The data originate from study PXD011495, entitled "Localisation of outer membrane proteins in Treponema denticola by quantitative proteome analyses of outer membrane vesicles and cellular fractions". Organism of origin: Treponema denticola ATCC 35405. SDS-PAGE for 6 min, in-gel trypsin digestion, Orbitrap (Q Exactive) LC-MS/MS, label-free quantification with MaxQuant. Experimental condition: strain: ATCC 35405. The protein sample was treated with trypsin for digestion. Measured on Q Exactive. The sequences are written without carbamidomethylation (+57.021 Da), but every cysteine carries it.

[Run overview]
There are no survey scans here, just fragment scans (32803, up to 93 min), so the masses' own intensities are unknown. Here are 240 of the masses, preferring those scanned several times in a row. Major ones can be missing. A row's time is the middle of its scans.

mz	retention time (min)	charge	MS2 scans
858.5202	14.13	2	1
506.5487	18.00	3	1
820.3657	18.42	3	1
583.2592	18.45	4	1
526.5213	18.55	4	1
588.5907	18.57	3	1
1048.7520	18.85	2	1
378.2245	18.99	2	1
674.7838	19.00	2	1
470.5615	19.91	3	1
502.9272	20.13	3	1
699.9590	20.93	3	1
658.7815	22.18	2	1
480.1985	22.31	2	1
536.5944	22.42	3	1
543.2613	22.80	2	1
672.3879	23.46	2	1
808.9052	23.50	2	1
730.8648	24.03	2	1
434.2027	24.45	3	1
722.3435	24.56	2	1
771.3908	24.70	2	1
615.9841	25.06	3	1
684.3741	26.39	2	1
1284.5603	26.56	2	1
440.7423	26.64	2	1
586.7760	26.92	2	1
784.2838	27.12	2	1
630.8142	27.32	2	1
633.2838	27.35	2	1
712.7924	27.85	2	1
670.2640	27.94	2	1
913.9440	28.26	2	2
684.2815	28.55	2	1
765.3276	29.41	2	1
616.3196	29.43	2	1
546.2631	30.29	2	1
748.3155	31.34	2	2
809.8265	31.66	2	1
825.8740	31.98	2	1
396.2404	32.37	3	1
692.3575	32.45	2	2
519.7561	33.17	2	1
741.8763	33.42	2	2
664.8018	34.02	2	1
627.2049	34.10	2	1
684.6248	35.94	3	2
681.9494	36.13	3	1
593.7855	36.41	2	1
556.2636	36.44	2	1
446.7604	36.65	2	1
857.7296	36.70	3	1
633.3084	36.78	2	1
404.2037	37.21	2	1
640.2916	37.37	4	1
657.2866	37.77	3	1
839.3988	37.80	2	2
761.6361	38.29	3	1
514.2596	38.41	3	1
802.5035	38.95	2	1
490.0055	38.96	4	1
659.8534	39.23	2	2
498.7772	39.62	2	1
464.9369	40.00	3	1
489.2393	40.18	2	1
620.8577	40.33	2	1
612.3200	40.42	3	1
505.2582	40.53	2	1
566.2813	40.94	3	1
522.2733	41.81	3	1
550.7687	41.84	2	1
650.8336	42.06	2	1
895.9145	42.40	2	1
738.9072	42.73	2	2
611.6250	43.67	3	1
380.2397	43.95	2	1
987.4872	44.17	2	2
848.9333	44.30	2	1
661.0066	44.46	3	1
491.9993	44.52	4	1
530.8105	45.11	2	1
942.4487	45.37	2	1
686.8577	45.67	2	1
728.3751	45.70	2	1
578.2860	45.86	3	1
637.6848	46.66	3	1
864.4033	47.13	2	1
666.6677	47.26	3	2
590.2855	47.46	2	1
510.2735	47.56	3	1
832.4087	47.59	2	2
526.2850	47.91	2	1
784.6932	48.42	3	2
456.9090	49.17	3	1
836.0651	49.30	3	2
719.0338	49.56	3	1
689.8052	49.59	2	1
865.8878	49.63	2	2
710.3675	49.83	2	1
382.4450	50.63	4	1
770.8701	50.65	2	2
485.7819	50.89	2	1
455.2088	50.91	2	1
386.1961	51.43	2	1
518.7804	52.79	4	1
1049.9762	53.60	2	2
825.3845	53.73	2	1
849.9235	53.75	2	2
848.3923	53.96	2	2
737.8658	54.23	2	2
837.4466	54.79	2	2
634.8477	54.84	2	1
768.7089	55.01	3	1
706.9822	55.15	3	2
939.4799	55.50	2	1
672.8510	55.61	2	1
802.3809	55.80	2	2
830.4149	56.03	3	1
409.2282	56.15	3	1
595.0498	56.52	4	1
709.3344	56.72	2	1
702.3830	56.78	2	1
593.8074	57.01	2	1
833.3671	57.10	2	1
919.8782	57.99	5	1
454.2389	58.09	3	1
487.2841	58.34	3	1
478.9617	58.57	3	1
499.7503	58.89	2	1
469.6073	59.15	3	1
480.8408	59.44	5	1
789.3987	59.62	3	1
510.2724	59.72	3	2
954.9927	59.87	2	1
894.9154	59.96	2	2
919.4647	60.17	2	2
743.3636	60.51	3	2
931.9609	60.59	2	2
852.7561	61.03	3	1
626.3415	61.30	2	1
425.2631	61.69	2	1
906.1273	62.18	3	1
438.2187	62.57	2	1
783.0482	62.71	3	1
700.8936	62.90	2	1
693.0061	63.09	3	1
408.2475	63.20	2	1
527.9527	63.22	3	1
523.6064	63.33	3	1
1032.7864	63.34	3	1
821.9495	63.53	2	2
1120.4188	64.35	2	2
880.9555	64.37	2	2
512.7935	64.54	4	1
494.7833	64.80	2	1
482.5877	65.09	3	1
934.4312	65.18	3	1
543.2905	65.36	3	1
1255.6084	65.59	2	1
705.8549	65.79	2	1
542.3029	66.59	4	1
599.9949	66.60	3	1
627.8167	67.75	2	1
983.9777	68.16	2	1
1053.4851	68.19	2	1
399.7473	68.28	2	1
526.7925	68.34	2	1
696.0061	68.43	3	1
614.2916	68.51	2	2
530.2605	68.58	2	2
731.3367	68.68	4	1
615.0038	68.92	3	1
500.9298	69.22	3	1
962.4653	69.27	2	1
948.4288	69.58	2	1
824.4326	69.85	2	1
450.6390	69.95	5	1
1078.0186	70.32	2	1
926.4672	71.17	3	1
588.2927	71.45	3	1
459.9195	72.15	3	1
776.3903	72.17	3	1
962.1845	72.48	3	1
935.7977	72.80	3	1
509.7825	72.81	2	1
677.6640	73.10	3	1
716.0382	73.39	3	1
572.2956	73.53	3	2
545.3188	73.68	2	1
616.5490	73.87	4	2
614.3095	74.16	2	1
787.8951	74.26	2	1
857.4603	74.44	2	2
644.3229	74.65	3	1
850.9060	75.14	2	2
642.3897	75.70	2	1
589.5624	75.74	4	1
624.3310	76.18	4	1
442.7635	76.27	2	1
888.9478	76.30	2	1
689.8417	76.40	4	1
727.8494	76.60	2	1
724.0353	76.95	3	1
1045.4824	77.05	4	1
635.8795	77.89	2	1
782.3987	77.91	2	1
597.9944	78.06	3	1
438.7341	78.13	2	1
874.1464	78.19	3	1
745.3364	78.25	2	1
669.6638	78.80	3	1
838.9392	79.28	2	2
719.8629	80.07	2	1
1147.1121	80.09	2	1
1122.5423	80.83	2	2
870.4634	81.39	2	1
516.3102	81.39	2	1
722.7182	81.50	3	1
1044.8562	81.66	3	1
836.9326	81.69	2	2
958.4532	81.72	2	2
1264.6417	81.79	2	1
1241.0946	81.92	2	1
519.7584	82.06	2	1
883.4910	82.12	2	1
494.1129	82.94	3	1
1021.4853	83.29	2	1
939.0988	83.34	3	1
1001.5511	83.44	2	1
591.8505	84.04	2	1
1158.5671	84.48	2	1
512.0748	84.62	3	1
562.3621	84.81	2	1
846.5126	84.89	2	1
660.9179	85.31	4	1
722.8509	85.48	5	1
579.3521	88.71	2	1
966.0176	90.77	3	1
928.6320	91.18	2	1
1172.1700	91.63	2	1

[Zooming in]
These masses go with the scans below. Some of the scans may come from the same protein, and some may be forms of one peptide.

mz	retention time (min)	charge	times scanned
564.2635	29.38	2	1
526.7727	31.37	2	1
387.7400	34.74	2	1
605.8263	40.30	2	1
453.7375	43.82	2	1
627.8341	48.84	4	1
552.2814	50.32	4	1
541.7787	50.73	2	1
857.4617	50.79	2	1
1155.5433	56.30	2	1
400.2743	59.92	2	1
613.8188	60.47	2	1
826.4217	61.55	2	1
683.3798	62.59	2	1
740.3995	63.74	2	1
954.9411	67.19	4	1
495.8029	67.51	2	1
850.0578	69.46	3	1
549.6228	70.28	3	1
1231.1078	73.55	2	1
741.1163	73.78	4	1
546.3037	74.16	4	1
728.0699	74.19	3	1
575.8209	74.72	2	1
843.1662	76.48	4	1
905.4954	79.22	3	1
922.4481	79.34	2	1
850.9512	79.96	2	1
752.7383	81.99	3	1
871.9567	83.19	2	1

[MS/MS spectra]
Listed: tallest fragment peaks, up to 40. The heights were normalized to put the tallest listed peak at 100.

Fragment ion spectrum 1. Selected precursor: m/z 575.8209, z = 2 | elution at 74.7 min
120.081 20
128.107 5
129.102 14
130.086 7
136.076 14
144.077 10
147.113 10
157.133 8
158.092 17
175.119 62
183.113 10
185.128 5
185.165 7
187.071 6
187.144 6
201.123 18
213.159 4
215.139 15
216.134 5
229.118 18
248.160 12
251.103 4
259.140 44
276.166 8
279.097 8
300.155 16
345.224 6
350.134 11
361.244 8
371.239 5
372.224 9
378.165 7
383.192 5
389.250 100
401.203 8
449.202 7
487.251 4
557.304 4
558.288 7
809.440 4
Plausible peptides: {"LDLADYVITK": 0.99}
Source protein: FlgD/Vpr Ig-like domain-containing protein (TDE_0162, Q73RC8)
Fragment ions:
120.081 20 unknown
128.107 5 unknown
129.102 14 y1-H2O
130.086 7 y1-NH3
136.076 14 immonium Y
144.077 10 unknown
147.113 10 y1
157.133 8 unknown
158.092 17 unknown
175.119 62 unknown
183.113 10 unknown
185.128 5 unknown
185.165 7 unknown
187.071 6 unknown
187.144 6 unknown
201.123 18 a2
213.159 4 unknown
215.139 15 unknown
216.134 5 unknown
229.118 18 b2
248.160 12 y2
251.103 4 unknown
259.140 44 unknown
276.166 8 unknown
279.097 8 unknown
300.155 16 unknown
345.224 6 unknown
350.134 11 unknown
361.244 8 y3
371.239 5 unknown
372.224 9 unknown
378.165 7 unknown
383.192 5 unknown
389.250 100 unknown
401.203 8 unknown
449.202 7 unknown
487.251 4 unknown
557.304 4 unknown
558.288 7 unknown
809.440 4 y7

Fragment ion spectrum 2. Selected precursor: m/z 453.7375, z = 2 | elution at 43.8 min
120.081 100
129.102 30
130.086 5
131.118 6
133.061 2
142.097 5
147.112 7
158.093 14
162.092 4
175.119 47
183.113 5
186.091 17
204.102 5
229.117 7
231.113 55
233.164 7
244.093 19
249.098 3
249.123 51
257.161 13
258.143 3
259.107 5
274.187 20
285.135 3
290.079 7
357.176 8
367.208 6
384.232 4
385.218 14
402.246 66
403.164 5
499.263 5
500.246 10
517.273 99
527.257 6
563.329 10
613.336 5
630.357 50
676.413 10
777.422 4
Plausible peptides: {"EFIDQVR": 0.99}
Source protein: L-methionine gamma-lyase (megL, Q73KL7)
Fragment ions:
120.081 100 immonium F
129.102 30 unknown
130.086 5 unknown
131.118 6 unknown
133.061 2 unknown
142.097 5 unknown
147.112 7 unknown
158.093 14 y1-NH3
162.092 4 unknown
175.119 47 y1
183.113 5 unknown
186.091 17 unknown
204.102 5 unknown
229.117 7 internal-ID
231.113 55 unknown
233.164 7 unknown
244.093 19 internal-DQ
249.098 3 unknown
249.123 51 a2
257.161 13 y2-NH3
258.143 3 unknown
259.107 5 b2-H2O
274.187 20 y2
285.135 3 unknown
290.079 7 unknown
357.176 8 internal-IDQ
367.208 6 unknown
384.232 4 y3-H2O
385.218 14 y3-NH3
402.246 66 y3
403.164 5 unknown
499.263 5 y4-H2O
500.246 10 y4-NH3
517.273 99 y4
527.257 6 unknown
563.329 10 unknown
613.336 5 y5-NH3
630.357 50 y5
676.413 10 unknown
777.422 4 y6

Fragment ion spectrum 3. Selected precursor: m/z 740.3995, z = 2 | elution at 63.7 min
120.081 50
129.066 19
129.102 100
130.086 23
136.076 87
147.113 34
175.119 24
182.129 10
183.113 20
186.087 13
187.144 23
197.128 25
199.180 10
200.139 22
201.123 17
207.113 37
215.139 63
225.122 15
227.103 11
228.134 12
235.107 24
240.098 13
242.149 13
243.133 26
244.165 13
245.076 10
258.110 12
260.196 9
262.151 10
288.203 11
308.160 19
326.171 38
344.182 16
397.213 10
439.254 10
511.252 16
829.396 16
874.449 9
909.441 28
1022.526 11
Plausible peptides: {"EITLLGQNVNSYK as its M+1 isotope": 0.99}
Source protein: tRNA-2-methylthio-N(6)-dimethylallyladenosine synthase (miaB, Q73MD3)
Fragment ions:
120.081 50 unknown
129.066 19 unknown
129.102 100 y1-H2O
130.086 23 y1-NH3
136.076 87 immonium Y
147.113 34 y1
175.119 24 unknown
182.129 10 unknown
183.113 20 unknown
186.087 13 internal-GQ
187.144 23 unknown
197.128 25 unknown
199.180 10 unknown
200.139 22 unknown
201.123 17 unknown
207.113 37 unknown
215.139 63 a2
225.122 15 b2-H2O
227.103 11 unknown
228.134 12 unknown
235.107 24 unknown
240.098 13 unknown
242.149 13 unknown
243.133 26 b2
244.165 13 unknown
245.076 10 unknown
258.110 12 unknown
260.196 9 unknown
262.151 10 unknown
288.203 11 unknown
308.160 19 unknown
326.171 38 b3-H2O
344.182 16 b3
397.213 10 unknown
439.254 10 b4-H2O
511.252 16 y4
829.396 16 unknown
874.449 9 unknown
909.441 28 y8
1022.526 11 y9

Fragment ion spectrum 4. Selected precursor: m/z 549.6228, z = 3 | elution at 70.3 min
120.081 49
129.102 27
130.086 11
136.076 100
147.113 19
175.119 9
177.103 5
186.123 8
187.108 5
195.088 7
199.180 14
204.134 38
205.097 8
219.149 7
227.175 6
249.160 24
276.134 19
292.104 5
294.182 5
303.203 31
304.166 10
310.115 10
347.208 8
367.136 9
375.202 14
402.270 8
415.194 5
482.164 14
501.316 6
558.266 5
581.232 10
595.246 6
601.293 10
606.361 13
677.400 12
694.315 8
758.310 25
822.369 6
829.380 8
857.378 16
Plausible peptides: {"YLN[+0.9840]GHGDVIAGFVVGK": 0.90}
Source protein: L-methionine gamma-lyase (megL, Q73KL7)
Fragment ions:
120.081 49 immonium F
129.102 27 y1-H2O
130.086 11 y1-NH3
136.076 100 immonium Y
147.113 19 y1
175.119 9 unknown
177.103 5 internal-GF-CO
186.123 8 y2-H2O
187.108 5 y2-NH3
195.088 7 internal-GH
199.180 14 unknown
204.134 38 y2
205.097 8 internal-GF
219.149 7 unknown
227.175 6 unknown
249.160 24 a2
276.134 19 internal-AGF
292.104 5 unknown
294.182 5 unknown
303.203 31 y3
304.166 10 internal-GFV
310.115 10 internal-N[+0.9840]GH
347.208 8 unknown
367.136 9 internal-N[+0.9840]GHG
375.202 14 internal-AGFV
402.270 8 y4
415.194 5 unknown
482.164 14 unknown
501.316 6 unknown
558.266 5 unknown
581.232 10 unknown
595.246 6 unknown
601.293 10 unknown
606.361 13 y6
677.400 12 y7
694.315 8 unknown
758.310 25 b7
822.369 6 unknown
829.380 8 a8
857.378 16 b8

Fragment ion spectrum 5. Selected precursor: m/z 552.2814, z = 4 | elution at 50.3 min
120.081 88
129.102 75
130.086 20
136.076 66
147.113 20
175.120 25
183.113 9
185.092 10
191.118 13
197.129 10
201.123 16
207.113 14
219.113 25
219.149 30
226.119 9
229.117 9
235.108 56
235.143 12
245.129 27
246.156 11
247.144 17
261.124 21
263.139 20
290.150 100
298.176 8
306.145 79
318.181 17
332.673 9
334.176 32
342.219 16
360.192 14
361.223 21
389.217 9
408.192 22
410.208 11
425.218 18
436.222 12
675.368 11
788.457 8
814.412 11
Plausible peptides: unassigned

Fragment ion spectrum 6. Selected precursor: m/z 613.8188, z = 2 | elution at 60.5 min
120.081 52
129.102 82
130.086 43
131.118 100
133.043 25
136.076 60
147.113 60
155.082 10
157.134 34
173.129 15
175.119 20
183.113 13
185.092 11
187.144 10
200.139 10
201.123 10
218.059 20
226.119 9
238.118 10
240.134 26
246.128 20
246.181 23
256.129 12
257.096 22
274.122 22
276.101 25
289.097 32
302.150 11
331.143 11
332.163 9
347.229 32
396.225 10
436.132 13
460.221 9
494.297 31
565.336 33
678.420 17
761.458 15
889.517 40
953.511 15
Plausible peptides: {"LCGAM[+15.9949]IAFTVK": 0.99}
Source protein: L-methionine gamma-lyase (megL, Q73KL7)
Fragment ions:
120.081 52 immonium F
129.102 82 y1-H2O
130.086 43 y1-NH3
131.118 100 unknown
133.043 25 immonium C(cam)
136.076 60 unknown
147.113 60 y1
155.082 10 unknown
157.134 34 unknown
173.129 15 unknown
175.119 20 unknown
183.113 13 unknown
185.092 11 unknown
187.144 10 unknown
200.139 10 unknown
201.123 10 unknown
218.059 20 unknown
226.119 9 unknown
238.118 10 unknown
240.134 26 unknown
246.128 20 a2
246.181 23 y2
256.129 12 unknown
257.096 22 unknown
274.122 22 b2
276.101 25 internal-GAM[+15.9949]
289.097 32 internal-CGA
302.150 11 unknown
331.143 11 b3
332.163 9 internal-AM[+15.9949]I
347.229 32 y3
396.225 10 unknown
436.132 13 internal-CGAM[+15.9949]
460.221 9 unknown
494.297 31 y4
565.336 33 y5
678.420 17 y6
761.458 15 y7-CH4SO
889.517 40 y9-CH4SO
953.511 15 y9

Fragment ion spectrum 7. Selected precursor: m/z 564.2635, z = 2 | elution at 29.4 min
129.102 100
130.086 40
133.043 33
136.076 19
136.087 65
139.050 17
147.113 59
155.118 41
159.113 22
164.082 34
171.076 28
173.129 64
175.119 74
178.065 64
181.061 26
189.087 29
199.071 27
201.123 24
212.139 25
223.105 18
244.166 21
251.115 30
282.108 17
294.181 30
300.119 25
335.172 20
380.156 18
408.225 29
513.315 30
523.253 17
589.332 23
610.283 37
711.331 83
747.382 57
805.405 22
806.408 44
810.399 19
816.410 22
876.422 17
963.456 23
Plausible peptides: {"ESTVTSDNFK": 0.99}
Source protein: FlgD/Vpr Ig-like domain-containing protein (TDE_0162, Q73RC8)
Fragment ions:
129.102 100 y1-H2O
130.086 40 y1-NH3
133.043 33 unknown
136.076 19 unknown
136.087 65 unknown
139.050 17 unknown
147.113 59 y1
155.118 41 unknown
159.113 22 unknown
164.082 34 unknown
171.076 28 unknown
173.129 64 unknown
175.119 74 unknown
178.065 64 unknown
181.061 26 unknown
189.087 29 a2
199.071 27 b2-H2O
201.123 24 unknown
212.139 25 unknown
223.105 18 unknown
244.166 21 unknown
251.115 30 unknown
282.108 17 unknown
294.181 30 y2
300.119 25 b3-H2O
335.172 20 unknown
380.156 18 unknown
408.225 29 y3
513.315 30 unknown
523.253 17 y4
589.332 23 unknown
610.283 37 y5
711.331 83 y6
747.382 57 unknown
805.405 22 unknown
806.408 44 unknown
810.399 19 y7
816.410 22 unknown
876.422 17 unknown
963.456 23 unknown

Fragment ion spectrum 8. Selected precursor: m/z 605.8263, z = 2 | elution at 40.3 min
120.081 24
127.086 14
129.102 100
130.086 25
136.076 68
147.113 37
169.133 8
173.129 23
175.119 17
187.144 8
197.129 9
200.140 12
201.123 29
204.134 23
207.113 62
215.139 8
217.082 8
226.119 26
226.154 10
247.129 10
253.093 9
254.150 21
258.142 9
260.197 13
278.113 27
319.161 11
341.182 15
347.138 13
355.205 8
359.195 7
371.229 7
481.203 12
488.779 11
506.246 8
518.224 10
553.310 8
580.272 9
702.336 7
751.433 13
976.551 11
Plausible peptides: {"SFPQYELAKK": 0.90}
Source protein: L-methionine gamma-lyase (megL, Q73KL7)
Fragment ions:
120.081 24 immonium F
127.086 14 unknown
129.102 100 y1-H2O
130.086 25 y1-NH3
136.076 68 immonium Y
147.113 37 y1
169.133 8 unknown
173.129 23 unknown
175.119 17 unknown
187.144 8 unknown
197.129 9 unknown
200.140 12 unknown
201.123 29 unknown
204.134 23 unknown
207.113 62 a2
215.139 8 unknown
217.082 8 unknown
226.119 26 unknown
226.154 10 unknown
247.129 10 unknown
253.093 9 unknown
254.150 21 unknown
258.142 9 unknown
260.197 13 unknown
278.113 27 unknown
319.161 11 unknown
341.182 15 unknown
347.138 13 unknown
355.205 8 unknown
359.195 7 unknown
371.229 7 unknown
481.203 12 unknown
488.779 11 y8++
506.246 8 unknown
518.224 10 internal-PQYE
553.310 8 y9-H2O++
580.272 9 unknown
702.336 7 unknown
751.433 13 y6
976.551 11 y8

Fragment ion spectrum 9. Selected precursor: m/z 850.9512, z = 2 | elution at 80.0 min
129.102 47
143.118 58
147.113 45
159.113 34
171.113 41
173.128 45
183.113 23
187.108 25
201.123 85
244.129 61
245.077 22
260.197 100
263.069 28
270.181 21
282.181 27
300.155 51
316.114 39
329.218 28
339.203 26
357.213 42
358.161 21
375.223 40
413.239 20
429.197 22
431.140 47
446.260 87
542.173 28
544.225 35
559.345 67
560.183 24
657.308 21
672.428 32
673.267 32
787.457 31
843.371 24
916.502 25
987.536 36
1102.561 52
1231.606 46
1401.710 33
Plausible peptides: {"LSVGLEDAEDIIADLK": 0.99}
Source protein: L-methionine gamma-lyase (megL, Q73KL7)
Fragment ions:
129.102 47 y1-H2O
143.118 58 internal-GL-CO
147.113 45 y1
159.113 34 internal-SV-CO
171.113 41 internal-GL
173.128 45 a2
183.113 23 b2-H2O
187.108 25 internal-SV
201.123 85 b2
244.129 61 internal-SVG
245.077 22 internal-ED
260.197 100 y2
263.069 28 unknown
270.181 21 internal-VGL
282.181 27 b3-H2O
300.155 51 internal-GLE
316.114 39 internal-EDA
329.218 28 a4
339.203 26 b4-H2O
357.213 42 b4
358.161 21 internal-LED
375.223 40 y3
413.239 20 internal-DIIA
429.197 22 internal-LEDA
431.140 47 internal-DAED
446.260 87 y4
542.173 28 unknown
544.225 35 unknown
559.345 67 y5
560.183 24 unknown
657.308 21 unknown
672.428 32 y6
673.267 32 unknown
787.457 31 y7
843.371 24 unknown
916.502 25 y8
987.536 36 y9
1102.561 52 y10
1231.606 46 y11
1401.710 33 y13

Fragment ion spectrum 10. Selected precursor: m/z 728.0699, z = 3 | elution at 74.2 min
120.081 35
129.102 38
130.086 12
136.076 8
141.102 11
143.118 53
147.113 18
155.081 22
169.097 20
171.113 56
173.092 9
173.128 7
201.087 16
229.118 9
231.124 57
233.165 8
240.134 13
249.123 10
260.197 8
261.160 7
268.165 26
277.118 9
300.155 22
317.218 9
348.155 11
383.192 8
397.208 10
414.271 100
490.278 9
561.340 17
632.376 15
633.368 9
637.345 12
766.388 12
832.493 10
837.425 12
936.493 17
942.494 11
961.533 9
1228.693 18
Plausible peptides: {"VAEFLEKHPAVESIAFPGLK": 0.99}
Source protein: L-methionine gamma-lyase (megL, Q73KL7)
Fragment ions:
120.081 35 immonium F
129.102 38 y1-H2O
130.086 12 y1-NH3
136.076 8 unknown
141.102 11 internal-PA-CO
143.118 53 a2
147.113 18 y1
155.081 22 internal-PG
169.097 20 internal-PA
171.113 56 b2
173.092 9 internal-AE-CO
173.128 7 unknown
201.087 16 internal-AE
229.118 9 internal-VE
231.124 57 unknown
233.165 8 internal-FL-CO
240.134 13 unknown
249.123 10 internal-EF-CO
260.197 8 y2
261.160 7 internal-FL
268.165 26 internal-PAV
277.118 9 internal-EF
300.155 22 b3
317.218 9 y3
348.155 11 internal-AEF
383.192 8 unknown
397.208 10 internal-PAVE
414.271 100 y4
490.278 9 unknown
561.340 17 y5
632.376 15 y6
633.368 9 unknown
637.345 12 unknown
766.388 12 unknown
832.493 10 y8
837.425 12 unknown
936.493 17 b8-H2O
942.494 11 unknown
961.533 9 y9
1228.693 18 y12

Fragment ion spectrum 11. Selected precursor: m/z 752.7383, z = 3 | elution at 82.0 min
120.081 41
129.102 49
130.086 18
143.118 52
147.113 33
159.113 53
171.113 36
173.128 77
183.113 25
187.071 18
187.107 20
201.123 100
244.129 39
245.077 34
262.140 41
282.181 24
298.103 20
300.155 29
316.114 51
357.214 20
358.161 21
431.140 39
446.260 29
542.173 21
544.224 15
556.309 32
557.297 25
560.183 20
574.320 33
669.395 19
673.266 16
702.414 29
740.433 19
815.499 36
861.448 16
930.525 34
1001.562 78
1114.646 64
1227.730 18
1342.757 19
Relative to scan 9, this peptide measures about 555.31 Da heavier. Shared peaks include that scan's b2, b4 and y1. Shifted by that mass: scan 9's y2 to 815.499 (y7 here), y3 to 930.525 (y8 here), y4 to 1001.562 (y9 here), y5 to 1114.646 (y10 here), y6 to 1227.730 (y11 here).
Plausible peptides: {"LSVGLEDAEDIIADLKQALDK": 0.99}
Source protein: L-methionine gamma-lyase (megL, Q73KL7)
Fragment ions:
120.081 41 unknown
129.102 49 y1-H2O
130.086 18 y1-NH3
143.118 52 internal-GL-CO
147.113 33 y1
159.113 53 internal-SV-CO
171.113 36 internal-GL
173.128 77 a2
183.113 25 b2-H2O
187.071 18 internal-DA
187.107 20 internal-SV
201.123 100 b2
244.129 39 y2-H2O
245.077 34 internal-ED
262.140 41 y2
282.181 24 b3-H2O
298.103 20 internal-EDA-H2O
300.155 29 internal-GLE
316.114 51 internal-EDA
357.214 20 b4
358.161 21 internal-LED
431.140 39 internal-DAED
446.260 29 y4
542.173 21 unknown
544.224 15 unknown
556.309 32 y5-H2O
557.297 25 y5-NH3
560.183 20 unknown
574.320 33 y5
669.395 19 unknown
673.266 16 unknown
702.414 29 y6
740.433 19 unknown
815.499 36 y7
861.448 16 unknown
930.525 34 y8
1001.562 78 y9
1114.646 64 y10
1227.730 18 y11
1342.757 19 y12

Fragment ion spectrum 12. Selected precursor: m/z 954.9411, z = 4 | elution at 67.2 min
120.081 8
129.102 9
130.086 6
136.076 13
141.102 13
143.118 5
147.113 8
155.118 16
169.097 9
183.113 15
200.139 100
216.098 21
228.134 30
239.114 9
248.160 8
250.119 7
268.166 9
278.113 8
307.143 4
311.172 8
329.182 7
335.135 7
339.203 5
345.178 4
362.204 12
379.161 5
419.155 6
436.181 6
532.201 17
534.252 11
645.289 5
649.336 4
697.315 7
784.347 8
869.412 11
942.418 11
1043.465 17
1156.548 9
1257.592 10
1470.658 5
Plausible peptides: {"NITNYGIFDADTHTVTLDNNNSHTITGTSYGDNTK as its M+2 isotope": 0.60, "NITNYGIFDADTHTVTLDNNN[+0.9840]SHTITGTSYGDNTK as its M+1 isotope": 0.10, "NITNYGIFDADTHTVTLDN[+0.9840]NNSHTITGTSYGDNTK as its M+1 isotope": 0.10, "NITNYGIFDADTHTVTLDNN[+0.9840]NSHTITGTSYGDNTK as its M+1 isotope": 0.10, "another sequence or form": 0.10}
The extra dalton could be deamidation or an isotope peak.
Source protein: FlgD/Vpr Ig-like domain-containing protein (TDE_0162, Q73RC8)
Fragment ions for the first candidate:
120.081 8 immonium F
129.102 9 y1-H2O
130.086 6 y1-NH3
136.076 13 immonium Y
141.102 13 unknown
143.118 5 unknown
147.113 8 y1
155.118 16 unknown
169.097 9 unknown
183.113 15 unknown
200.139 100 a2
216.098 21 internal-TN
228.134 30 b2
239.114 9 internal-TH
248.160 8 y2
250.119 7 internal-NY-CO
268.166 9 unknown
278.113 8 internal-NY
307.143 4 unknown
311.172 8 b3-H2O
329.182 7 b3
335.135 7 internal-NYG
339.203 5 unknown
345.178 4 y3-NH3
362.204 12 y3
379.161 5 internal-TNY
419.155 6 unknown
436.181 6 internal-TNYG
532.201 17 unknown
534.252 11 y5
645.289 5 unknown
649.336 4 unknown
697.315 7 y6
784.347 8 y7
869.412 11 unknown
942.418 11 y9
1043.465 17 y10
1156.548 9 y11
1257.592 10 y12
1470.658 5 unknown

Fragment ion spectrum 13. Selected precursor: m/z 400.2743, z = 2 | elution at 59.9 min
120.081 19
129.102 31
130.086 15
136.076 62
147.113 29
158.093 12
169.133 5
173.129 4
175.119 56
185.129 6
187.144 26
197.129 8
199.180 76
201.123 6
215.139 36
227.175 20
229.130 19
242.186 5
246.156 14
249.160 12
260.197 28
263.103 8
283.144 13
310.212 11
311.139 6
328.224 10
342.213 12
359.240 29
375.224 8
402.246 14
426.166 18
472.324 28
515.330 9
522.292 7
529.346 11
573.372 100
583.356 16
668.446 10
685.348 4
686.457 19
Plausible peptides: {"LLTLIAR": 0.98}
Source protein: tRNA-2-methylthio-N(6)-dimethylallyladenosine synthase (miaB, Q73MD3)
Fragment ions:
120.081 19 unknown
129.102 31 unknown
130.086 15 unknown
136.076 62 unknown
147.113 29 unknown
158.093 12 y1-NH3
169.133 5 unknown
173.129 4 unknown
175.119 56 y1
185.129 6 internal-IA
187.144 26 internal-LT-CO
197.129 8 internal-LT-H2O
199.180 76 a2
201.123 6 unknown
215.139 36 internal-LT
227.175 20 b2
229.130 19 y2-NH3
242.186 5 unknown
246.156 14 y2
249.160 12 unknown
260.197 28 unknown
263.103 8 unknown
283.144 13 unknown
310.212 11 b3-H2O
311.139 6 unknown
328.224 10 b3
342.213 12 y3-NH3
359.240 29 y3
375.224 8 unknown
402.246 14 unknown
426.166 18 unknown
472.324 28 y4
515.330 9 unknown
522.292 7 unknown
529.346 11 unknown
573.372 100 y5
583.356 16 unknown
668.446 10 y6-H2O
685.348 4 unknown
686.457 19 y6

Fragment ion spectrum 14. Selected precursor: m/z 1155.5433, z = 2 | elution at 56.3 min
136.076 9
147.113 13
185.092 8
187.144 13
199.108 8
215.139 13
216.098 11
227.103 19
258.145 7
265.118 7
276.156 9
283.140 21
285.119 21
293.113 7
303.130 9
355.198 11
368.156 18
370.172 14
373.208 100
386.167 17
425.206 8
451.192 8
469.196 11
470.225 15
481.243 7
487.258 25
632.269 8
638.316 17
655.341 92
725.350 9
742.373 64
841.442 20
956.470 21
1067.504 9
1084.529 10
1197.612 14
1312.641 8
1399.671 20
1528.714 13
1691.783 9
Plausible peptides: {"ITGGSTTYESDLQDVSPANPEK as its M+1 isotope": 0.99}
Source protein: FlgD/Vpr Ig-like domain-containing protein (TDE_0162, Q73RC8)
Fragment ions:
136.076 9 immonium Y
147.113 13 y1
185.092 8 internal-SP
187.144 13 a2
199.108 8 internal-PE-CO
215.139 13 b2
216.098 11 internal-TGG
227.103 19 internal-PE
258.145 7 y2-H2O
265.118 7 internal-TY
276.156 9 y2
283.140 21 internal-PAN
285.119 21 unknown
293.113 7 internal-YE
303.130 9 internal-TGGS
355.198 11 y3-H2O
368.156 18 unknown
370.172 14 internal-SPAN
373.208 100 y3
386.167 17 unknown
425.206 8 unknown
451.192 8 unknown
469.196 11 unknown
470.225 15 y4-NH3
481.243 7 unknown
487.258 25 unknown
632.269 8 unknown
638.316 17 y6-NH3
655.341 92 y6
725.350 9 y7-NH3
742.373 64 y7
841.442 20 y8
956.470 21 y9
1067.504 9 y10-NH3
1084.529 10 y10
1197.612 14 y11
1312.641 8 y12
1399.671 20 y13
1528.714 13 y14
1691.783 9 y15

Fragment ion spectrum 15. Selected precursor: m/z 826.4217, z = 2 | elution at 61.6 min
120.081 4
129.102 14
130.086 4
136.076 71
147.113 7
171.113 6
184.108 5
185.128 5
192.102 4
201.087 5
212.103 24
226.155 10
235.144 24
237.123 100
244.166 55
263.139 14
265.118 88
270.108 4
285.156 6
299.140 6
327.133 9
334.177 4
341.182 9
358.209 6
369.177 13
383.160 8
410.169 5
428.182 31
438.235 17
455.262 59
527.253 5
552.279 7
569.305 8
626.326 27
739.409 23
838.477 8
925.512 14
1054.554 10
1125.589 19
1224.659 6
Plausible peptides: {"TYYVAESVLGNPNPK": 0.99}
Source protein: FlgD/Vpr Ig-like domain-containing protein (TDE_0162, Q73RC8)
Fragment ions:
120.081 4 unknown
129.102 14 y1-H2O
130.086 4 y1-NH3
136.076 71 immonium Y
147.113 7 y1
171.113 6 internal-VA
184.108 5 internal-NP-CO
185.128 5 unknown
192.102 4 unknown
201.087 5 internal-AE
212.103 24 internal-NP
226.155 10 y2-H2O
235.144 24 internal-YV-CO
237.123 100 a2
244.166 55 y2
263.139 14 internal-YV
265.118 88 b2
270.108 4 unknown
285.156 6 internal-LGN
299.140 6 internal-YY-CO
327.133 9 internal-YY
334.177 4 internal-YVA
341.182 9 y3-NH3
358.209 6 y3
369.177 13 unknown
383.160 8 unknown
410.169 5 b3-H2O
428.182 31 b3
438.235 17 y4-NH3
455.262 59 y4
527.253 5 b4
552.279 7 y5-NH3
569.305 8 y5
626.326 27 y6
739.409 23 y7
838.477 8 y8
925.512 14 y9
1054.554 10 y10
1125.589 19 y11
1224.659 6 y12

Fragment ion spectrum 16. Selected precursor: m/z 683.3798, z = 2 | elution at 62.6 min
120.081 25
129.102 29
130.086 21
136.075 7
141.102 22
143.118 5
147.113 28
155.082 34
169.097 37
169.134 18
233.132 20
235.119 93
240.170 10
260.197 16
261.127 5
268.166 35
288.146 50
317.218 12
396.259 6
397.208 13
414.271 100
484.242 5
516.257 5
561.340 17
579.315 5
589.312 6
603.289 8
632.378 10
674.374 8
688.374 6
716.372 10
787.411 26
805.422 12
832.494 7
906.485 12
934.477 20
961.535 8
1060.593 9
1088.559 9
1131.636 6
Against scan 10, this peptide measures about 816.44 Da lighter. The peaks in common include scan 10's y1, y2, y3, y4, y5, y6, y8 and y9.
Plausible peptides: {"HPAVESIAFPGLK": 0.99}
Source protein: L-methionine gamma-lyase (megL, Q73KL7)
Fragment ions:
120.081 25 immonium F
129.102 29 y1-H2O
130.086 21 y1-NH3
136.075 7 unknown
141.102 22 internal-PA-CO
143.118 5 unknown
147.113 28 y1
155.082 34 internal-PG
169.097 37 internal-PA
169.134 18 unknown
233.132 20 unknown
235.119 93 b2
240.170 10 unknown
260.197 16 y2
261.127 5 unknown
268.166 35 internal-PAV
288.146 50 b3-H2O
317.218 12 y3
396.259 6 y4-H2O
397.208 13 internal-PAVE
414.271 100 y4
484.242 5 internal-PAVES
516.257 5 b5-H2O
561.340 17 y5
579.315 5 unknown
589.312 6 unknown
603.289 8 b6-H2O
632.378 10 y6
674.374 8 p-H2O++
688.374 6 unknown
716.372 10 b7-H2O
787.411 26 b8-H2O
805.422 12 b8
832.494 7 y8
906.485 12 unknown
934.477 20 b9-H2O
961.535 8 y9
1060.593 9 unknown
1088.559 9 b11-H2O
1131.636 6 y11

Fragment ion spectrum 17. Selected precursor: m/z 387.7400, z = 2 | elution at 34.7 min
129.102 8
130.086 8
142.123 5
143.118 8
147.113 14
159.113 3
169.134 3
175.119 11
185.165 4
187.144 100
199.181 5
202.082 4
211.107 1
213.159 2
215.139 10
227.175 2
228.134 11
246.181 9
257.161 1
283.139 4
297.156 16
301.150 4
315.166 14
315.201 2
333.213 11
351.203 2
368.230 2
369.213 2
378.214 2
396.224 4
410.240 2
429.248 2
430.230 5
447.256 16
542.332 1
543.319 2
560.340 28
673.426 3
Plausible peptides: {"TLINSVK": 0.99}
Source protein: L-methionine gamma-lyase (megL, Q73KL7)
Fragment ions:
129.102 8 y1-H2O
130.086 8 y1-NH3
142.123 5 unknown
143.118 8 unknown
147.113 14 y1
159.113 3 unknown
169.134 3 unknown
175.119 11 unknown
185.165 4 unknown
187.144 100 a2
199.181 5 internal-LI-CO
202.082 4 internal-NS
211.107 1 unknown
213.159 2 unknown
215.139 10 b2
227.175 2 internal-LI
228.134 11 internal-IN
246.181 9 y2
257.161 1 unknown
283.139 4 internal-NSV-H2O
297.156 16 internal-INS-H2O
301.150 4 internal-NSV
315.166 14 internal-INS
315.201 2 y3-H2O
333.213 11 y3
351.203 2 unknown
368.230 2 unknown
369.213 2 unknown
378.214 2 unknown
396.224 4 unknown
410.240 2 unknown
429.248 2 y4-H2O
430.230 5 y4-NH3
447.256 16 y4
542.332 1 y5-H2O
543.319 2 y5-NH3
560.340 28 y5
673.426 3 y6

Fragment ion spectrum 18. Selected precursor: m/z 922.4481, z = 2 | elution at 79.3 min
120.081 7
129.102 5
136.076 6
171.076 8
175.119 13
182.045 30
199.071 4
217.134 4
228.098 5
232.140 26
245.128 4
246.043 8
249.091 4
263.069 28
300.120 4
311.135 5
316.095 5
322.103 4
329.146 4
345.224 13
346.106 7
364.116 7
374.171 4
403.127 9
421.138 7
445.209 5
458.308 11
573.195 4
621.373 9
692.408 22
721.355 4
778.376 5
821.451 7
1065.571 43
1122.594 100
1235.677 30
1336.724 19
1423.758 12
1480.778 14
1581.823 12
Plausible peptides: {"DM[+15.9949]TGSTLGPFEAYLIGR": 0.99}
Source protein: L-methionine gamma-lyase (megL, Q73KL7)
Fragment ions:
120.081 7 immonium F
129.102 5 unknown
136.076 6 immonium Y
171.076 8 unknown
175.119 13 y1
182.045 30 unknown
199.071 4 b2-CH4SO
217.134 4 internal-PF-CO
228.098 5 unknown
232.140 26 y2
245.128 4 internal-PF
246.043 8 unknown
249.091 4 internal-M[+15.9949]T
263.069 28 b2
300.120 4 b3-CH4SO
311.135 5 unknown
316.095 5 unknown
322.103 4 unknown
329.146 4 unknown
345.224 13 y3
346.106 7 b3-H2O
364.116 7 b3
374.171 4 internal-PFE
403.127 9 b4-H2O
421.138 7 b4
445.209 5 internal-PFEA
458.308 11 y4
573.195 4 unknown
621.373 9 y5
692.408 22 y6
721.355 4 internal-PFEAYL
778.376 5 unknown
821.451 7 y7
1065.571 43 y9
1122.594 100 y10
1235.677 30 y11
1336.724 19 y12
1423.758 12 y13
1480.778 14 y14
1581.823 12 y15

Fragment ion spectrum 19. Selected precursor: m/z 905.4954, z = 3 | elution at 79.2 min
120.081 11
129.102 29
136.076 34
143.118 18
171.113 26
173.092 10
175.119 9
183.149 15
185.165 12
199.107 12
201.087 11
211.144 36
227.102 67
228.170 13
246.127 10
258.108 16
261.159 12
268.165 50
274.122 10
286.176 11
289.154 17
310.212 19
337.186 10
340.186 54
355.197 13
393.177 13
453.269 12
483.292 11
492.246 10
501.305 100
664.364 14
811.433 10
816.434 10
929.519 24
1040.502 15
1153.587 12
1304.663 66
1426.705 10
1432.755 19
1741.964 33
Plausible peptides: no peptide assigned
Some peaks fit a peptide that may have been co-isolated: ATLVCLINDFYPGTVK/2 at m/z 905.97, with 173.092 = b2; 286.176 = b3; 501.305 = y5; 664.364 = y6; 811.433 = y7; 1040.502 = y9; 1153.587 = y10; 1426.705 = y12

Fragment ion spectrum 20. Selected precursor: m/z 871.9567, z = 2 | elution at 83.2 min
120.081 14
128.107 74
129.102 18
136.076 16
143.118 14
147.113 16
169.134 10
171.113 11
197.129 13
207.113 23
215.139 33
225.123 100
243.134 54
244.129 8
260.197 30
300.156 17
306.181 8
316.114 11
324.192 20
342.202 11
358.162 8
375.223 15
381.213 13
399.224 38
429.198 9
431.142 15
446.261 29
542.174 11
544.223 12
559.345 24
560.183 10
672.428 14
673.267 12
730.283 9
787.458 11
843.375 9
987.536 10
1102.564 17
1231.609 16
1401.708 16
Compared with scan 9, the neutral mass is about 42.01 Da heavier. The peaks in common include that scan's y4, y5, y6, y7, y9, y10, y11 and y13. Shifted by that mass: that scan's b2 to 243.134, b4 to 399.224.
Plausible peptides: {"[+42.0106]-LSVGLEDAEDIIADLK": 0.85, "another sequence or form": 0.15}
Source protein: L-methionine gamma-lyase (megL, Q73KL7)
Fragment ions:
120.081 14 unknown
128.107 74 a1
129.102 18 y1-H2O
136.076 16 unknown
143.118 14 internal-GL-CO
147.113 16 y1
169.134 10 unknown
171.113 11 internal-GL
197.129 13 unknown
207.113 23 unknown
215.139 33 a2
225.123 100 b2-H2O
243.134 54 b2
244.129 8 internal-SVG
260.197 30 y2
300.156 17 internal-GLE
306.181 8 unknown
316.114 11 internal-EDA
324.192 20 b3-H2O
342.202 11 b3
358.162 8 internal-LED
375.223 15 y3
381.213 13 b4-H2O
399.224 38 b4
429.198 9 internal-LEDA
431.142 15 internal-DAED
446.261 29 y4
542.174 11 unknown
544.223 12 unknown
559.345 24 y5
560.183 10 unknown
672.428 14 y6
673.267 12 unknown
730.283 9 unknown
787.458 11 y7
843.375 9 unknown
987.536 10 y9
1102.564 17 y10
1231.609 16 y11
1401.708 16 y13

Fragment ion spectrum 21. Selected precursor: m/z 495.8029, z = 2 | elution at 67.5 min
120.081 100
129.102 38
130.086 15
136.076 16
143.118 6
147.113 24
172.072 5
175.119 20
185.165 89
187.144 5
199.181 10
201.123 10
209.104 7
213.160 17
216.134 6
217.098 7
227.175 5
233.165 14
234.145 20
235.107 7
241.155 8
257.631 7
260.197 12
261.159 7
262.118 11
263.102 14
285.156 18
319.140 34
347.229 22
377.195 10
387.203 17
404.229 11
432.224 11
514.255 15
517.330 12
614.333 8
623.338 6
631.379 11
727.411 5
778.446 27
Plausible peptides: {"VIFNGLLSK": 0.99}
Source protein: FlgD/Vpr Ig-like domain-containing protein (TDE_0162, Q73RC8)
Fragment ions:
120.081 100 immonium F
129.102 38 y1-H2O
130.086 15 y1-NH3
136.076 16 unknown
143.118 6 unknown
147.113 24 y1
172.072 5 internal-NG
175.119 20 unknown
185.165 89 a2
187.144 5 unknown
199.181 10 internal-LL-CO
201.123 10 internal-LS
209.104 7 unknown
213.160 17 b2
216.134 6 y2-H2O
217.098 7 unknown
227.175 5 internal-LL
233.165 14 internal-IF-CO
234.145 20 y2
235.107 7 unknown
241.155 8 unknown
257.631 7 unknown
260.197 12 unknown
261.159 7 internal-IF
262.118 11 internal-FN
263.102 14 unknown
285.156 18 internal-NGL
319.140 34 internal-FNG
347.229 22 y3
377.195 10 unknown
387.203 17 unknown
404.229 11 unknown
432.224 11 internal-IFNG
514.255 15 unknown
517.330 12 y5
614.333 8 unknown
623.338 6 unknown
631.379 11 y6
727.411 5 unknown
778.446 27 y7

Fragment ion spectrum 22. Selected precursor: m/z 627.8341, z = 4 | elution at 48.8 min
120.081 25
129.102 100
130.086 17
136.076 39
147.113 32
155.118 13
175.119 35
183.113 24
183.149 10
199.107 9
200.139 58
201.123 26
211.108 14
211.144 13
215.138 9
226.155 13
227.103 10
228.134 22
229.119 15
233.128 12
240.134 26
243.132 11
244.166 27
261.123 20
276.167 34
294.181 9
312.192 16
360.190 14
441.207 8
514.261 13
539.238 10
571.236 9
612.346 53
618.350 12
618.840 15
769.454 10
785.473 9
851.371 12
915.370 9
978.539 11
Plausible peptides: {"NLEVLEKPYVVNQSVDHN[+0.9840]GKPK": 0.40, "NLEVLEKPYVVN[+0.9840]QSVDHNGKPK": 0.10, "another sequence or form": 0.50}
Source protein: FlgD/Vpr Ig-like domain-containing protein (TDE_0162, Q73RC8), if the peptide is right
Fragment ions for the first candidate:
120.081 25 unknown
129.102 100 y1-H2O
130.086 17 y1-NH3
136.076 39 immonium Y
147.113 32 y1
155.118 13 unknown
175.119 35 unknown
183.113 24 unknown
183.149 10 unknown
199.107 9 unknown
200.139 58 a2
201.123 26 unknown
211.108 14 b2-NH3
211.144 13 unknown
215.138 9 unknown
226.155 13 y2-H2O
227.103 10 unknown
228.134 22 b2
229.119 15 unknown
233.128 12 unknown
240.134 26 unknown
243.132 11 unknown
244.166 27 y2
261.123 20 unknown
276.167 34 unknown
294.181 9 unknown
312.192 16 unknown
360.190 14 internal-PYV
441.207 8 unknown
514.261 13 unknown
539.238 10 unknown
571.236 9 unknown
612.346 53 unknown
618.350 12 unknown
618.840 15 unknown
769.454 10 unknown
785.473 9 unknown
851.371 12 unknown
915.370 9 unknown
978.539 11 unknown

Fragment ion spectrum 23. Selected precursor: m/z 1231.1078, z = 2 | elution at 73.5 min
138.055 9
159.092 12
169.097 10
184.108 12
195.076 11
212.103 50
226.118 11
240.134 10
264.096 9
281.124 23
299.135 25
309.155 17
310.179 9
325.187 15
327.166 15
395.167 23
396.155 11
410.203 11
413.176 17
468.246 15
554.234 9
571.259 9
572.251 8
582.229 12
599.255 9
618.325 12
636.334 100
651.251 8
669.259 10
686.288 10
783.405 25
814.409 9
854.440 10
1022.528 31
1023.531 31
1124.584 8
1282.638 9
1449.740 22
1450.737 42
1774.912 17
Plausible peptides: {"NPSNWSPNLPAGTTPAAFPAGTYK as its M+2 isotope": 0.85, "NPSNWSPN[+0.9840]LPAGTTPAAFPAGTYK as its M+1 isotope": 0.10}
The extra dalton could be deamidation or an isotope peak.
Source protein: FlgD/Vpr Ig-like domain-containing protein (TDE_0162, Q73RC8)
Fragment ions for the first candidate:
138.055 9 unknown
159.092 12 immonium W
169.097 10 internal-PA
184.108 12 a2
195.076 11 b2-NH3
212.103 50 b2
226.118 11 internal-PAG
240.134 10 internal-PAA
264.096 9 unknown
281.124 23 b3-H2O
299.135 25 b3
309.155 17 unknown
310.179 9 y2
325.187 15 internal-PNL
327.166 15 internal-PAGT
395.167 23 b4-H2O
396.155 11 b4-NH3
410.203 11 unknown
413.176 17 b4
468.246 15 y4
554.234 9 unknown
571.259 9 a5
572.251 8 unknown
582.229 12 b5-NH3
599.255 9 b5
618.325 12 y6-H2O
636.334 100 y6
651.251 8 unknown
669.259 10 b6-NH3
686.288 10 b6
783.405 25 y7
814.409 9 unknown
854.440 10 y8
1022.528 31 y10
1023.531 31 y10 isotope
1124.584 8 unknown
1282.638 9 unknown
1449.740 22 y15
1450.737 42 y15 isotope
1774.912 17 unknown

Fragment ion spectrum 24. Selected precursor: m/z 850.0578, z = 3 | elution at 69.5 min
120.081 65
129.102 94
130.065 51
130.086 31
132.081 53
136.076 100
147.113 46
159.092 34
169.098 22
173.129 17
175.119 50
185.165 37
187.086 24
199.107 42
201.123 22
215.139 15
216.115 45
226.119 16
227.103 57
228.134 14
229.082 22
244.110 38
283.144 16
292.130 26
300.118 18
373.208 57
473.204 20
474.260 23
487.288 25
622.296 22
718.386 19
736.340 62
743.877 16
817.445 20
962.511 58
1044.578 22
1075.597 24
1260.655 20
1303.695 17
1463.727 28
Plausible peptides: {"GWTNSSDAEHCDLLIINTCSVR": 0.90}
Source protein: tRNA-2-methylthio-N(6)-dimethylallyladenosine synthase (miaB, Q73MD3)
Fragment ions:
120.081 65 unknown
129.102 94 unknown
130.065 51 unknown
130.086 31 unknown
132.081 53 unknown
136.076 100 unknown
147.113 46 unknown
159.092 34 immonium W
169.098 22 unknown
173.129 17 unknown
175.119 50 y1
185.165 37 unknown
187.086 24 unknown
199.107 42 unknown
201.123 22 unknown
215.139 15 unknown
216.115 45 a2
226.119 16 unknown
227.103 57 unknown
228.134 14 unknown
229.082 22 unknown
244.110 38 b2
283.144 16 unknown
292.130 26 unknown
300.118 18 unknown
373.208 57 unknown
473.204 20 unknown
474.260 23 unknown
487.288 25 unknown
622.296 22 y5
718.386 19 unknown
736.340 62 y6
743.877 16 unknown
817.445 20 unknown
962.511 58 y8
1044.578 22 unknown
1075.597 24 y9
1260.655 20 unknown
1303.695 17 y11
1463.727 28 y12
Apparently also in the isolation window: IVPESENLVLMTPEK/2 at m/z 849.95, with 147.113 = y1; 373.208 = y3; 817.445 = y7; 1044.578 = y9; 1260.655 = y11

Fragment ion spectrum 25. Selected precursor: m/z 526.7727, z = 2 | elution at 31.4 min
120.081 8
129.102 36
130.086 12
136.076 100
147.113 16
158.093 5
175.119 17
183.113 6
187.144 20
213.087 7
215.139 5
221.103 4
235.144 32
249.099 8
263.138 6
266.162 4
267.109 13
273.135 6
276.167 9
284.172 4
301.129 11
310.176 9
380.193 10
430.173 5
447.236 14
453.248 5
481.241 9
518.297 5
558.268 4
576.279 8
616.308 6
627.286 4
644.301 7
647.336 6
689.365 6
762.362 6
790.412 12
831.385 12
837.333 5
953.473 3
Plausible peptides: {"VYTIEHYK": 0.99}
Source protein: tRNA-2-methylthio-N(6)-dimethylallyladenosine synthase (miaB, Q73MD3)
Fragment ions:
120.081 8 unknown
129.102 36 y1-H2O
130.086 12 y1-NH3
136.076 100 immonium Y
147.113 16 y1
158.093 5 unknown
175.119 17 unknown
183.113 6 unknown
187.144 20 internal-TI-CO
213.087 7 unknown
215.139 5 internal-TI
221.103 4 unknown
235.144 32 a2
249.099 8 internal-EH-H2O
263.138 6 b2
266.162 4 unknown
267.109 13 internal-EH
273.135 6 internal-HY-CO
276.167 9 unknown
284.172 4 unknown
301.129 11 internal-HY
310.176 9 y2
380.193 10 internal-IEH
430.173 5 internal-EHY
447.236 14 y3
453.248 5 unknown
481.241 9 internal-TIEH
518.297 5 unknown
558.268 4 y4-H2O
576.279 8 y4
616.308 6 unknown
627.286 4 unknown
644.301 7 unknown
647.336 6 unknown
689.365 6 y5
762.362 6 unknown
790.412 12 y6
831.385 12 unknown
837.333 5 unknown
953.473 3 y7

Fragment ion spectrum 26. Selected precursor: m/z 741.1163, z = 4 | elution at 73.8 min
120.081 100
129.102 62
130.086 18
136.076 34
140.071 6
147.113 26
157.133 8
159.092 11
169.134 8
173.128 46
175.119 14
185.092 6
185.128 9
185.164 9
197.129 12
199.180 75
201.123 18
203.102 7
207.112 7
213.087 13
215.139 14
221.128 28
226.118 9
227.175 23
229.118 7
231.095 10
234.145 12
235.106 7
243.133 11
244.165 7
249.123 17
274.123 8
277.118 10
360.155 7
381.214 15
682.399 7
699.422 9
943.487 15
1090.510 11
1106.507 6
Plausible peptides: {"IIETFENNGSFAHNDKTVTFNSLFSK as its M+1 isotope": 0.50, "IIETFENN[+0.9840]GSFAHNDKTVTFNSLFSK": 0.05, "another sequence or form": 0.45}
The extra dalton could be deamidation or an isotope peak.
Source protein: FlgD/Vpr Ig-like domain-containing protein (TDE_0162, Q73RC8), if the peptide is right
Fragment ions for the first candidate:
120.081 100 immonium F
129.102 62 y1-H2O
130.086 18 y1-NH3
136.076 34 unknown
140.071 6 unknown
147.113 26 y1
157.133 8 unknown
159.092 11 unknown
169.134 8 unknown
173.128 46 unknown
175.119 14 unknown
185.092 6 unknown
185.128 9 unknown
185.164 9 unknown
197.129 12 unknown
199.180 75 a2
201.123 18 unknown
203.102 7 unknown
207.112 7 unknown
213.087 13 unknown
215.139 14 unknown
221.128 28 unknown
226.118 9 unknown
227.175 23 b2
229.118 7 unknown
231.095 10 unknown
234.145 12 y2
235.106 7 unknown
243.133 11 unknown
244.165 7 unknown
249.123 17 unknown
274.123 8 unknown
277.118 10 unknown
360.155 7 unknown
381.214 15 y3
682.399 7 unknown
699.422 9 unknown
943.487 15 y8
1090.510 11 unknown
1106.507 6 unknown

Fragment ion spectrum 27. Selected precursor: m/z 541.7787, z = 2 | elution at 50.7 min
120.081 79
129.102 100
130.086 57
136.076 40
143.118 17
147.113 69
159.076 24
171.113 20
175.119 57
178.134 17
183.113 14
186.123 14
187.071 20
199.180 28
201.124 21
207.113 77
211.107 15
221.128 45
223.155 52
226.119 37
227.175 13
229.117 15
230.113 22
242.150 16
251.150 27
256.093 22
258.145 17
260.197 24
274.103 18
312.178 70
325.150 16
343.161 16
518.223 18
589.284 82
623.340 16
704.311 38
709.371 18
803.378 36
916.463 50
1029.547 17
Plausible peptides: {"SFPQYELAK": 0.90}
Source protein: L-methionine gamma-lyase (megL, Q73KL7)
Fragment ions:
120.081 79 immonium F
129.102 100 y1-H2O
130.086 57 y1-NH3
136.076 40 immonium Y
143.118 17 unknown
147.113 69 y1
159.076 24 unknown
171.113 20 unknown
175.119 57 unknown
178.134 17 unknown
183.113 14 unknown
186.123 14 unknown
187.071 20 unknown
199.180 28 unknown
201.124 21 y2-NH3
207.113 77 a2
211.107 15 unknown
221.128 45 unknown
223.155 52 unknown
226.119 37 unknown
227.175 13 unknown
229.117 15 unknown
230.113 22 unknown
242.150 16 unknown
251.150 27 unknown
256.093 22 unknown
258.145 17 unknown
260.197 24 unknown
274.103 18 unknown
312.178 70 y5++
325.150 16 unknown
343.161 16 unknown
518.223 18 internal-PQYE
589.284 82 unknown
623.340 16 y5
704.311 38 unknown
709.371 18 unknown
803.378 36 unknown
916.463 50 unknown
1029.547 17 unknown

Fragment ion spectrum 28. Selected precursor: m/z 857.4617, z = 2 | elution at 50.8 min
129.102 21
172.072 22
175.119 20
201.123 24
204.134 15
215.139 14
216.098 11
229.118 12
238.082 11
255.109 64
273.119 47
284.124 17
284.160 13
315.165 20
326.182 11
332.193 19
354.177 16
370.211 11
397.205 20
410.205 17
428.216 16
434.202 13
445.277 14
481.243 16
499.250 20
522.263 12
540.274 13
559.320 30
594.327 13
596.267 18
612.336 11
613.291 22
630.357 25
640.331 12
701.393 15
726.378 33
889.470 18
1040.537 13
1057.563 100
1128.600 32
Plausible peptides: {"GNTVTLAPASTAANIQGK": 0.99}
Source protein: FlgD/Vpr Ig-like domain-containing protein (TDE_0162, Q73RC8)
Fragment ions:
129.102 21 y1-H2O
172.072 22 b2
175.119 20 unknown
201.123 24 internal-TV
204.134 15 y2
215.139 14 internal-TL
216.098 11 internal-NT
229.118 12 unknown
238.082 11 unknown
255.109 64 b3-H2O
273.119 47 b3
284.124 17 unknown
284.160 13 unknown
315.165 20 y3-NH3
326.182 11 unknown
332.193 19 y3
354.177 16 b4-H2O
370.211 11 internal-AANI
397.205 20 unknown
410.205 17 unknown
428.216 16 internal-PASTA
434.202 13 unknown
445.277 14 y4
481.243 16 unknown
499.250 20 internal-PASTAA
522.263 12 unknown
540.274 13 unknown
559.320 30 y5
594.327 13 unknown
596.267 18 unknown
612.336 11 y13-H2O++
613.291 22 unknown
630.357 25 y6
640.331 12 b7-NH3
701.393 15 y7
726.378 33 unknown
889.470 18 y9
1040.537 13 y11-NH3
1057.563 100 y11
1128.600 32 y12

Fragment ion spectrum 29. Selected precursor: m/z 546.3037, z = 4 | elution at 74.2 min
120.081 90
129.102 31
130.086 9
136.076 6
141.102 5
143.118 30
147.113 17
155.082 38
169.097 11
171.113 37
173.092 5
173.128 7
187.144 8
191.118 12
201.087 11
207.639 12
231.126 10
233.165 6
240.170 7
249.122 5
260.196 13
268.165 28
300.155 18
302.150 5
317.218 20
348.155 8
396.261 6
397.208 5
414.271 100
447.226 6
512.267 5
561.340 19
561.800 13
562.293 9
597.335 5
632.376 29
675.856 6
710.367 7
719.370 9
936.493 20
The same neutral mass as scan 10, in a different charge state and at about the same time. The peaks in common include that scan's b2, b3, y1, y2, y3, y4, y5 and y6.
Plausible peptides: {"VAEFLEKHPAVESIAFPGLK": 0.99}
Source protein: L-methionine gamma-lyase (megL, Q73KL7)
Fragment ions:
120.081 90 immonium F
129.102 31 y1-H2O
130.086 9 y1-NH3
136.076 6 unknown
141.102 5 internal-PA-CO
143.118 30 a2
147.113 17 y1
155.082 38 internal-PG
169.097 11 internal-PA
171.113 37 b2
173.092 5 internal-AE-CO
173.128 7 unknown
187.144 8 unknown
191.118 12 unknown
201.087 11 internal-AE
207.639 12 y4++
231.126 10 unknown
233.165 6 unknown
240.170 7 unknown
249.122 5 unknown
260.196 13 y2
268.165 28 internal-PAV
300.155 18 b3
302.150 5 internal-FPG
317.218 20 y3
348.155 8 internal-AEF
396.261 6 y4-H2O
397.208 5 internal-PAVE
414.271 100 y4
447.226 6 b4
512.267 5 unknown
561.340 19 y5
561.800 13 b10++
562.293 9 unknown
597.335 5 unknown
632.376 29 y6
675.856 6 b12++
710.367 7 b13-H2O++
719.370 9 b13++
936.493 20 b8-H2O

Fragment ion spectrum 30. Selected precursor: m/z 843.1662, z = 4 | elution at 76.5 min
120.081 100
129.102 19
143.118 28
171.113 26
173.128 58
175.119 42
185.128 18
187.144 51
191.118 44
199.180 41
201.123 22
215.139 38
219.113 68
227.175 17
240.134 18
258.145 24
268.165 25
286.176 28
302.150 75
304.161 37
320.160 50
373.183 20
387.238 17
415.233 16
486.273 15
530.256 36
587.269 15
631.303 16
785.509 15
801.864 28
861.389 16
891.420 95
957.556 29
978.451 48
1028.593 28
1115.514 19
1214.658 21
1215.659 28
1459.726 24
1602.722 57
Plausible peptides: {"FATIAVSLGDAETLIQHPASMTHSPYTPEER": 0.90}
Source protein: L-methionine gamma-lyase (megL, Q73KL7)
Fragment ions:
120.081 100 immonium F
129.102 19 unknown
143.118 28 internal-AV-CO
171.113 26 internal-AV
173.128 58 internal-SL-CO
175.119 42 y1
185.128 18 internal-IA
187.144 51 internal-TI-CO
191.118 44 a2
199.180 41 internal-LI-CO
201.123 22 internal-SL
215.139 38 internal-TI
219.113 68 b2
227.175 17 internal-LI
240.134 18 internal-AVS-H2O
258.145 24 internal-AVS
268.165 25 internal-ATI-H2O
286.176 28 internal-ATI
302.150 75 b3-H2O
304.161 37 y2
320.160 50 b3
373.183 20 unknown
387.238 17 unknown
415.233 16 b4-H2O
486.273 15 b5-H2O
530.256 36 y4
587.269 15 unknown
631.303 16 y5
785.509 15 unknown
801.864 28 y14++
861.389 16 y15-H2O++
891.420 95 y7
957.556 29 unknown
978.451 48 y8
1028.593 28 unknown
1115.514 19 y9
1214.658 21 unknown
1215.659 28 unknown
1459.726 24 unknown
1602.722 57 y14

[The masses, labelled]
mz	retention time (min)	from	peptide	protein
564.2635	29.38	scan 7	ESTVTSDNFK	FlgD/Vpr Ig-like domain-containing protein (Q73RC8)
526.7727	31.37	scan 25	VYTIEHYK	miaB
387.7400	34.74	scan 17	TLINSVK	megL
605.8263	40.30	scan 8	SFPQYELAKK	megL
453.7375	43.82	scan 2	EFIDQVR	megL
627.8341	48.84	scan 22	NLEVLEKPYVVNQSVDHN[+0.9840]GKPK (only a guess)	FlgD/Vpr Ig-like domain-containing protein (Q73RC8), if the peptide is right
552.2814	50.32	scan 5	unlabelled	-
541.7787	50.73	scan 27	SFPQYELAK	megL
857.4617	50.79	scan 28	GNTVTLAPASTAANIQGK	FlgD/Vpr Ig-like domain-containing protein (Q73RC8)
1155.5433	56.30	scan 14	ITGGSTTYESDLQDVSPANPEK as its M+1 isotope	FlgD/Vpr Ig-like domain-containing protein (Q73RC8)
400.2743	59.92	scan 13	LLTLIAR	miaB
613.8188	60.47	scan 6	LCGAM[+15.9949]IAFTVK	megL
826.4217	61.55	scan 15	TYYVAESVLGNPNPK	FlgD/Vpr Ig-like domain-containing protein (Q73RC8)
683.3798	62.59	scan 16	HPAVESIAFPGLK	megL
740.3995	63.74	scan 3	EITLLGQNVNSYK as its M+1 isotope	miaB
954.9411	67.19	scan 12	NITNYGIFDADTHTVTLDNNNSHTITGTSYGDNTK as its M+2 isotope (uncertain)	FlgD/Vpr Ig-like domain-containing protein (Q73RC8)
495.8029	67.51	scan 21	VIFNGLLSK	FlgD/Vpr Ig-like domain-containing protein (Q73RC8)
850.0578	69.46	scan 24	GWTNSSDAEHCDLLIINTCSVR	miaB
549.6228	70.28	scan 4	YLN[+0.9840]GHGDVIAGFVVGK	megL
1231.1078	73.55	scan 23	NPSNWSPNLPAGTTPAAFPAGTYK as its M+2 isotope	FlgD/Vpr Ig-like domain-containing protein (Q73RC8)
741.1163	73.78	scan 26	IIETFENNGSFAHNDKTVTFNSLFSK as its M+1 isotope (uncertain)	FlgD/Vpr Ig-like domain-containing protein (Q73RC8), if the peptide is right
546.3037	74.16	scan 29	VAEFLEKHPAVESIAFPGLK	megL
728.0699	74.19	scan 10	VAEFLEKHPAVESIAFPGLK	megL
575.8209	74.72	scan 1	LDLADYVITK	FlgD/Vpr Ig-like domain-containing protein (Q73RC8)
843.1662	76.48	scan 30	FATIAVSLGDAETLIQHPASMTHSPYTPEER	megL
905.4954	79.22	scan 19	unlabelled	-
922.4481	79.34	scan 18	DM[+15.9949]TGSTLGPFEAYLIGR	megL
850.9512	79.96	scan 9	LSVGLEDAEDIIADLK	megL
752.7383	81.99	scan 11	LSVGLEDAEDIIADLKQALDK	megL
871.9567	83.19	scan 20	[+42.0106]-LSVGLEDAEDIIADLK	megL

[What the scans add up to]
- Scans 1, 7, 12, 14, 15, 21, 23 and 28: 8 peptides of FlgD/Vpr Ig-like domain-containing protein (TDE_0162, Q73RC8). These scans cover residues 38-61, 629-637, 679-696, 780-794, 859-868, 1147-1181, 1330-1351 and 1431-1440 of its 1634 residues. Scans 22 and 26 may belong here too.
- Scans 2, 4, 6, 8, 9, 10, 11, 16, 17, 18, 20, 27, 29 and 30: 12 peptides of L-methionine gamma-lyase (megL, Q73KL7). These scans cover residues 214-229, 231-237, 243-259, 278-307, 311-321, 329-366 and 378-398 of its 401 residues.
- Scans 3, 13, 24 and 25: 4 peptides of tRNA-2-methylthio-N(6)-dimethylallyladenosine synthase (miaB, Q73MD3). These scans cover residues 28-49, 200-212, 226-232 and 289-296 of its 451 residues.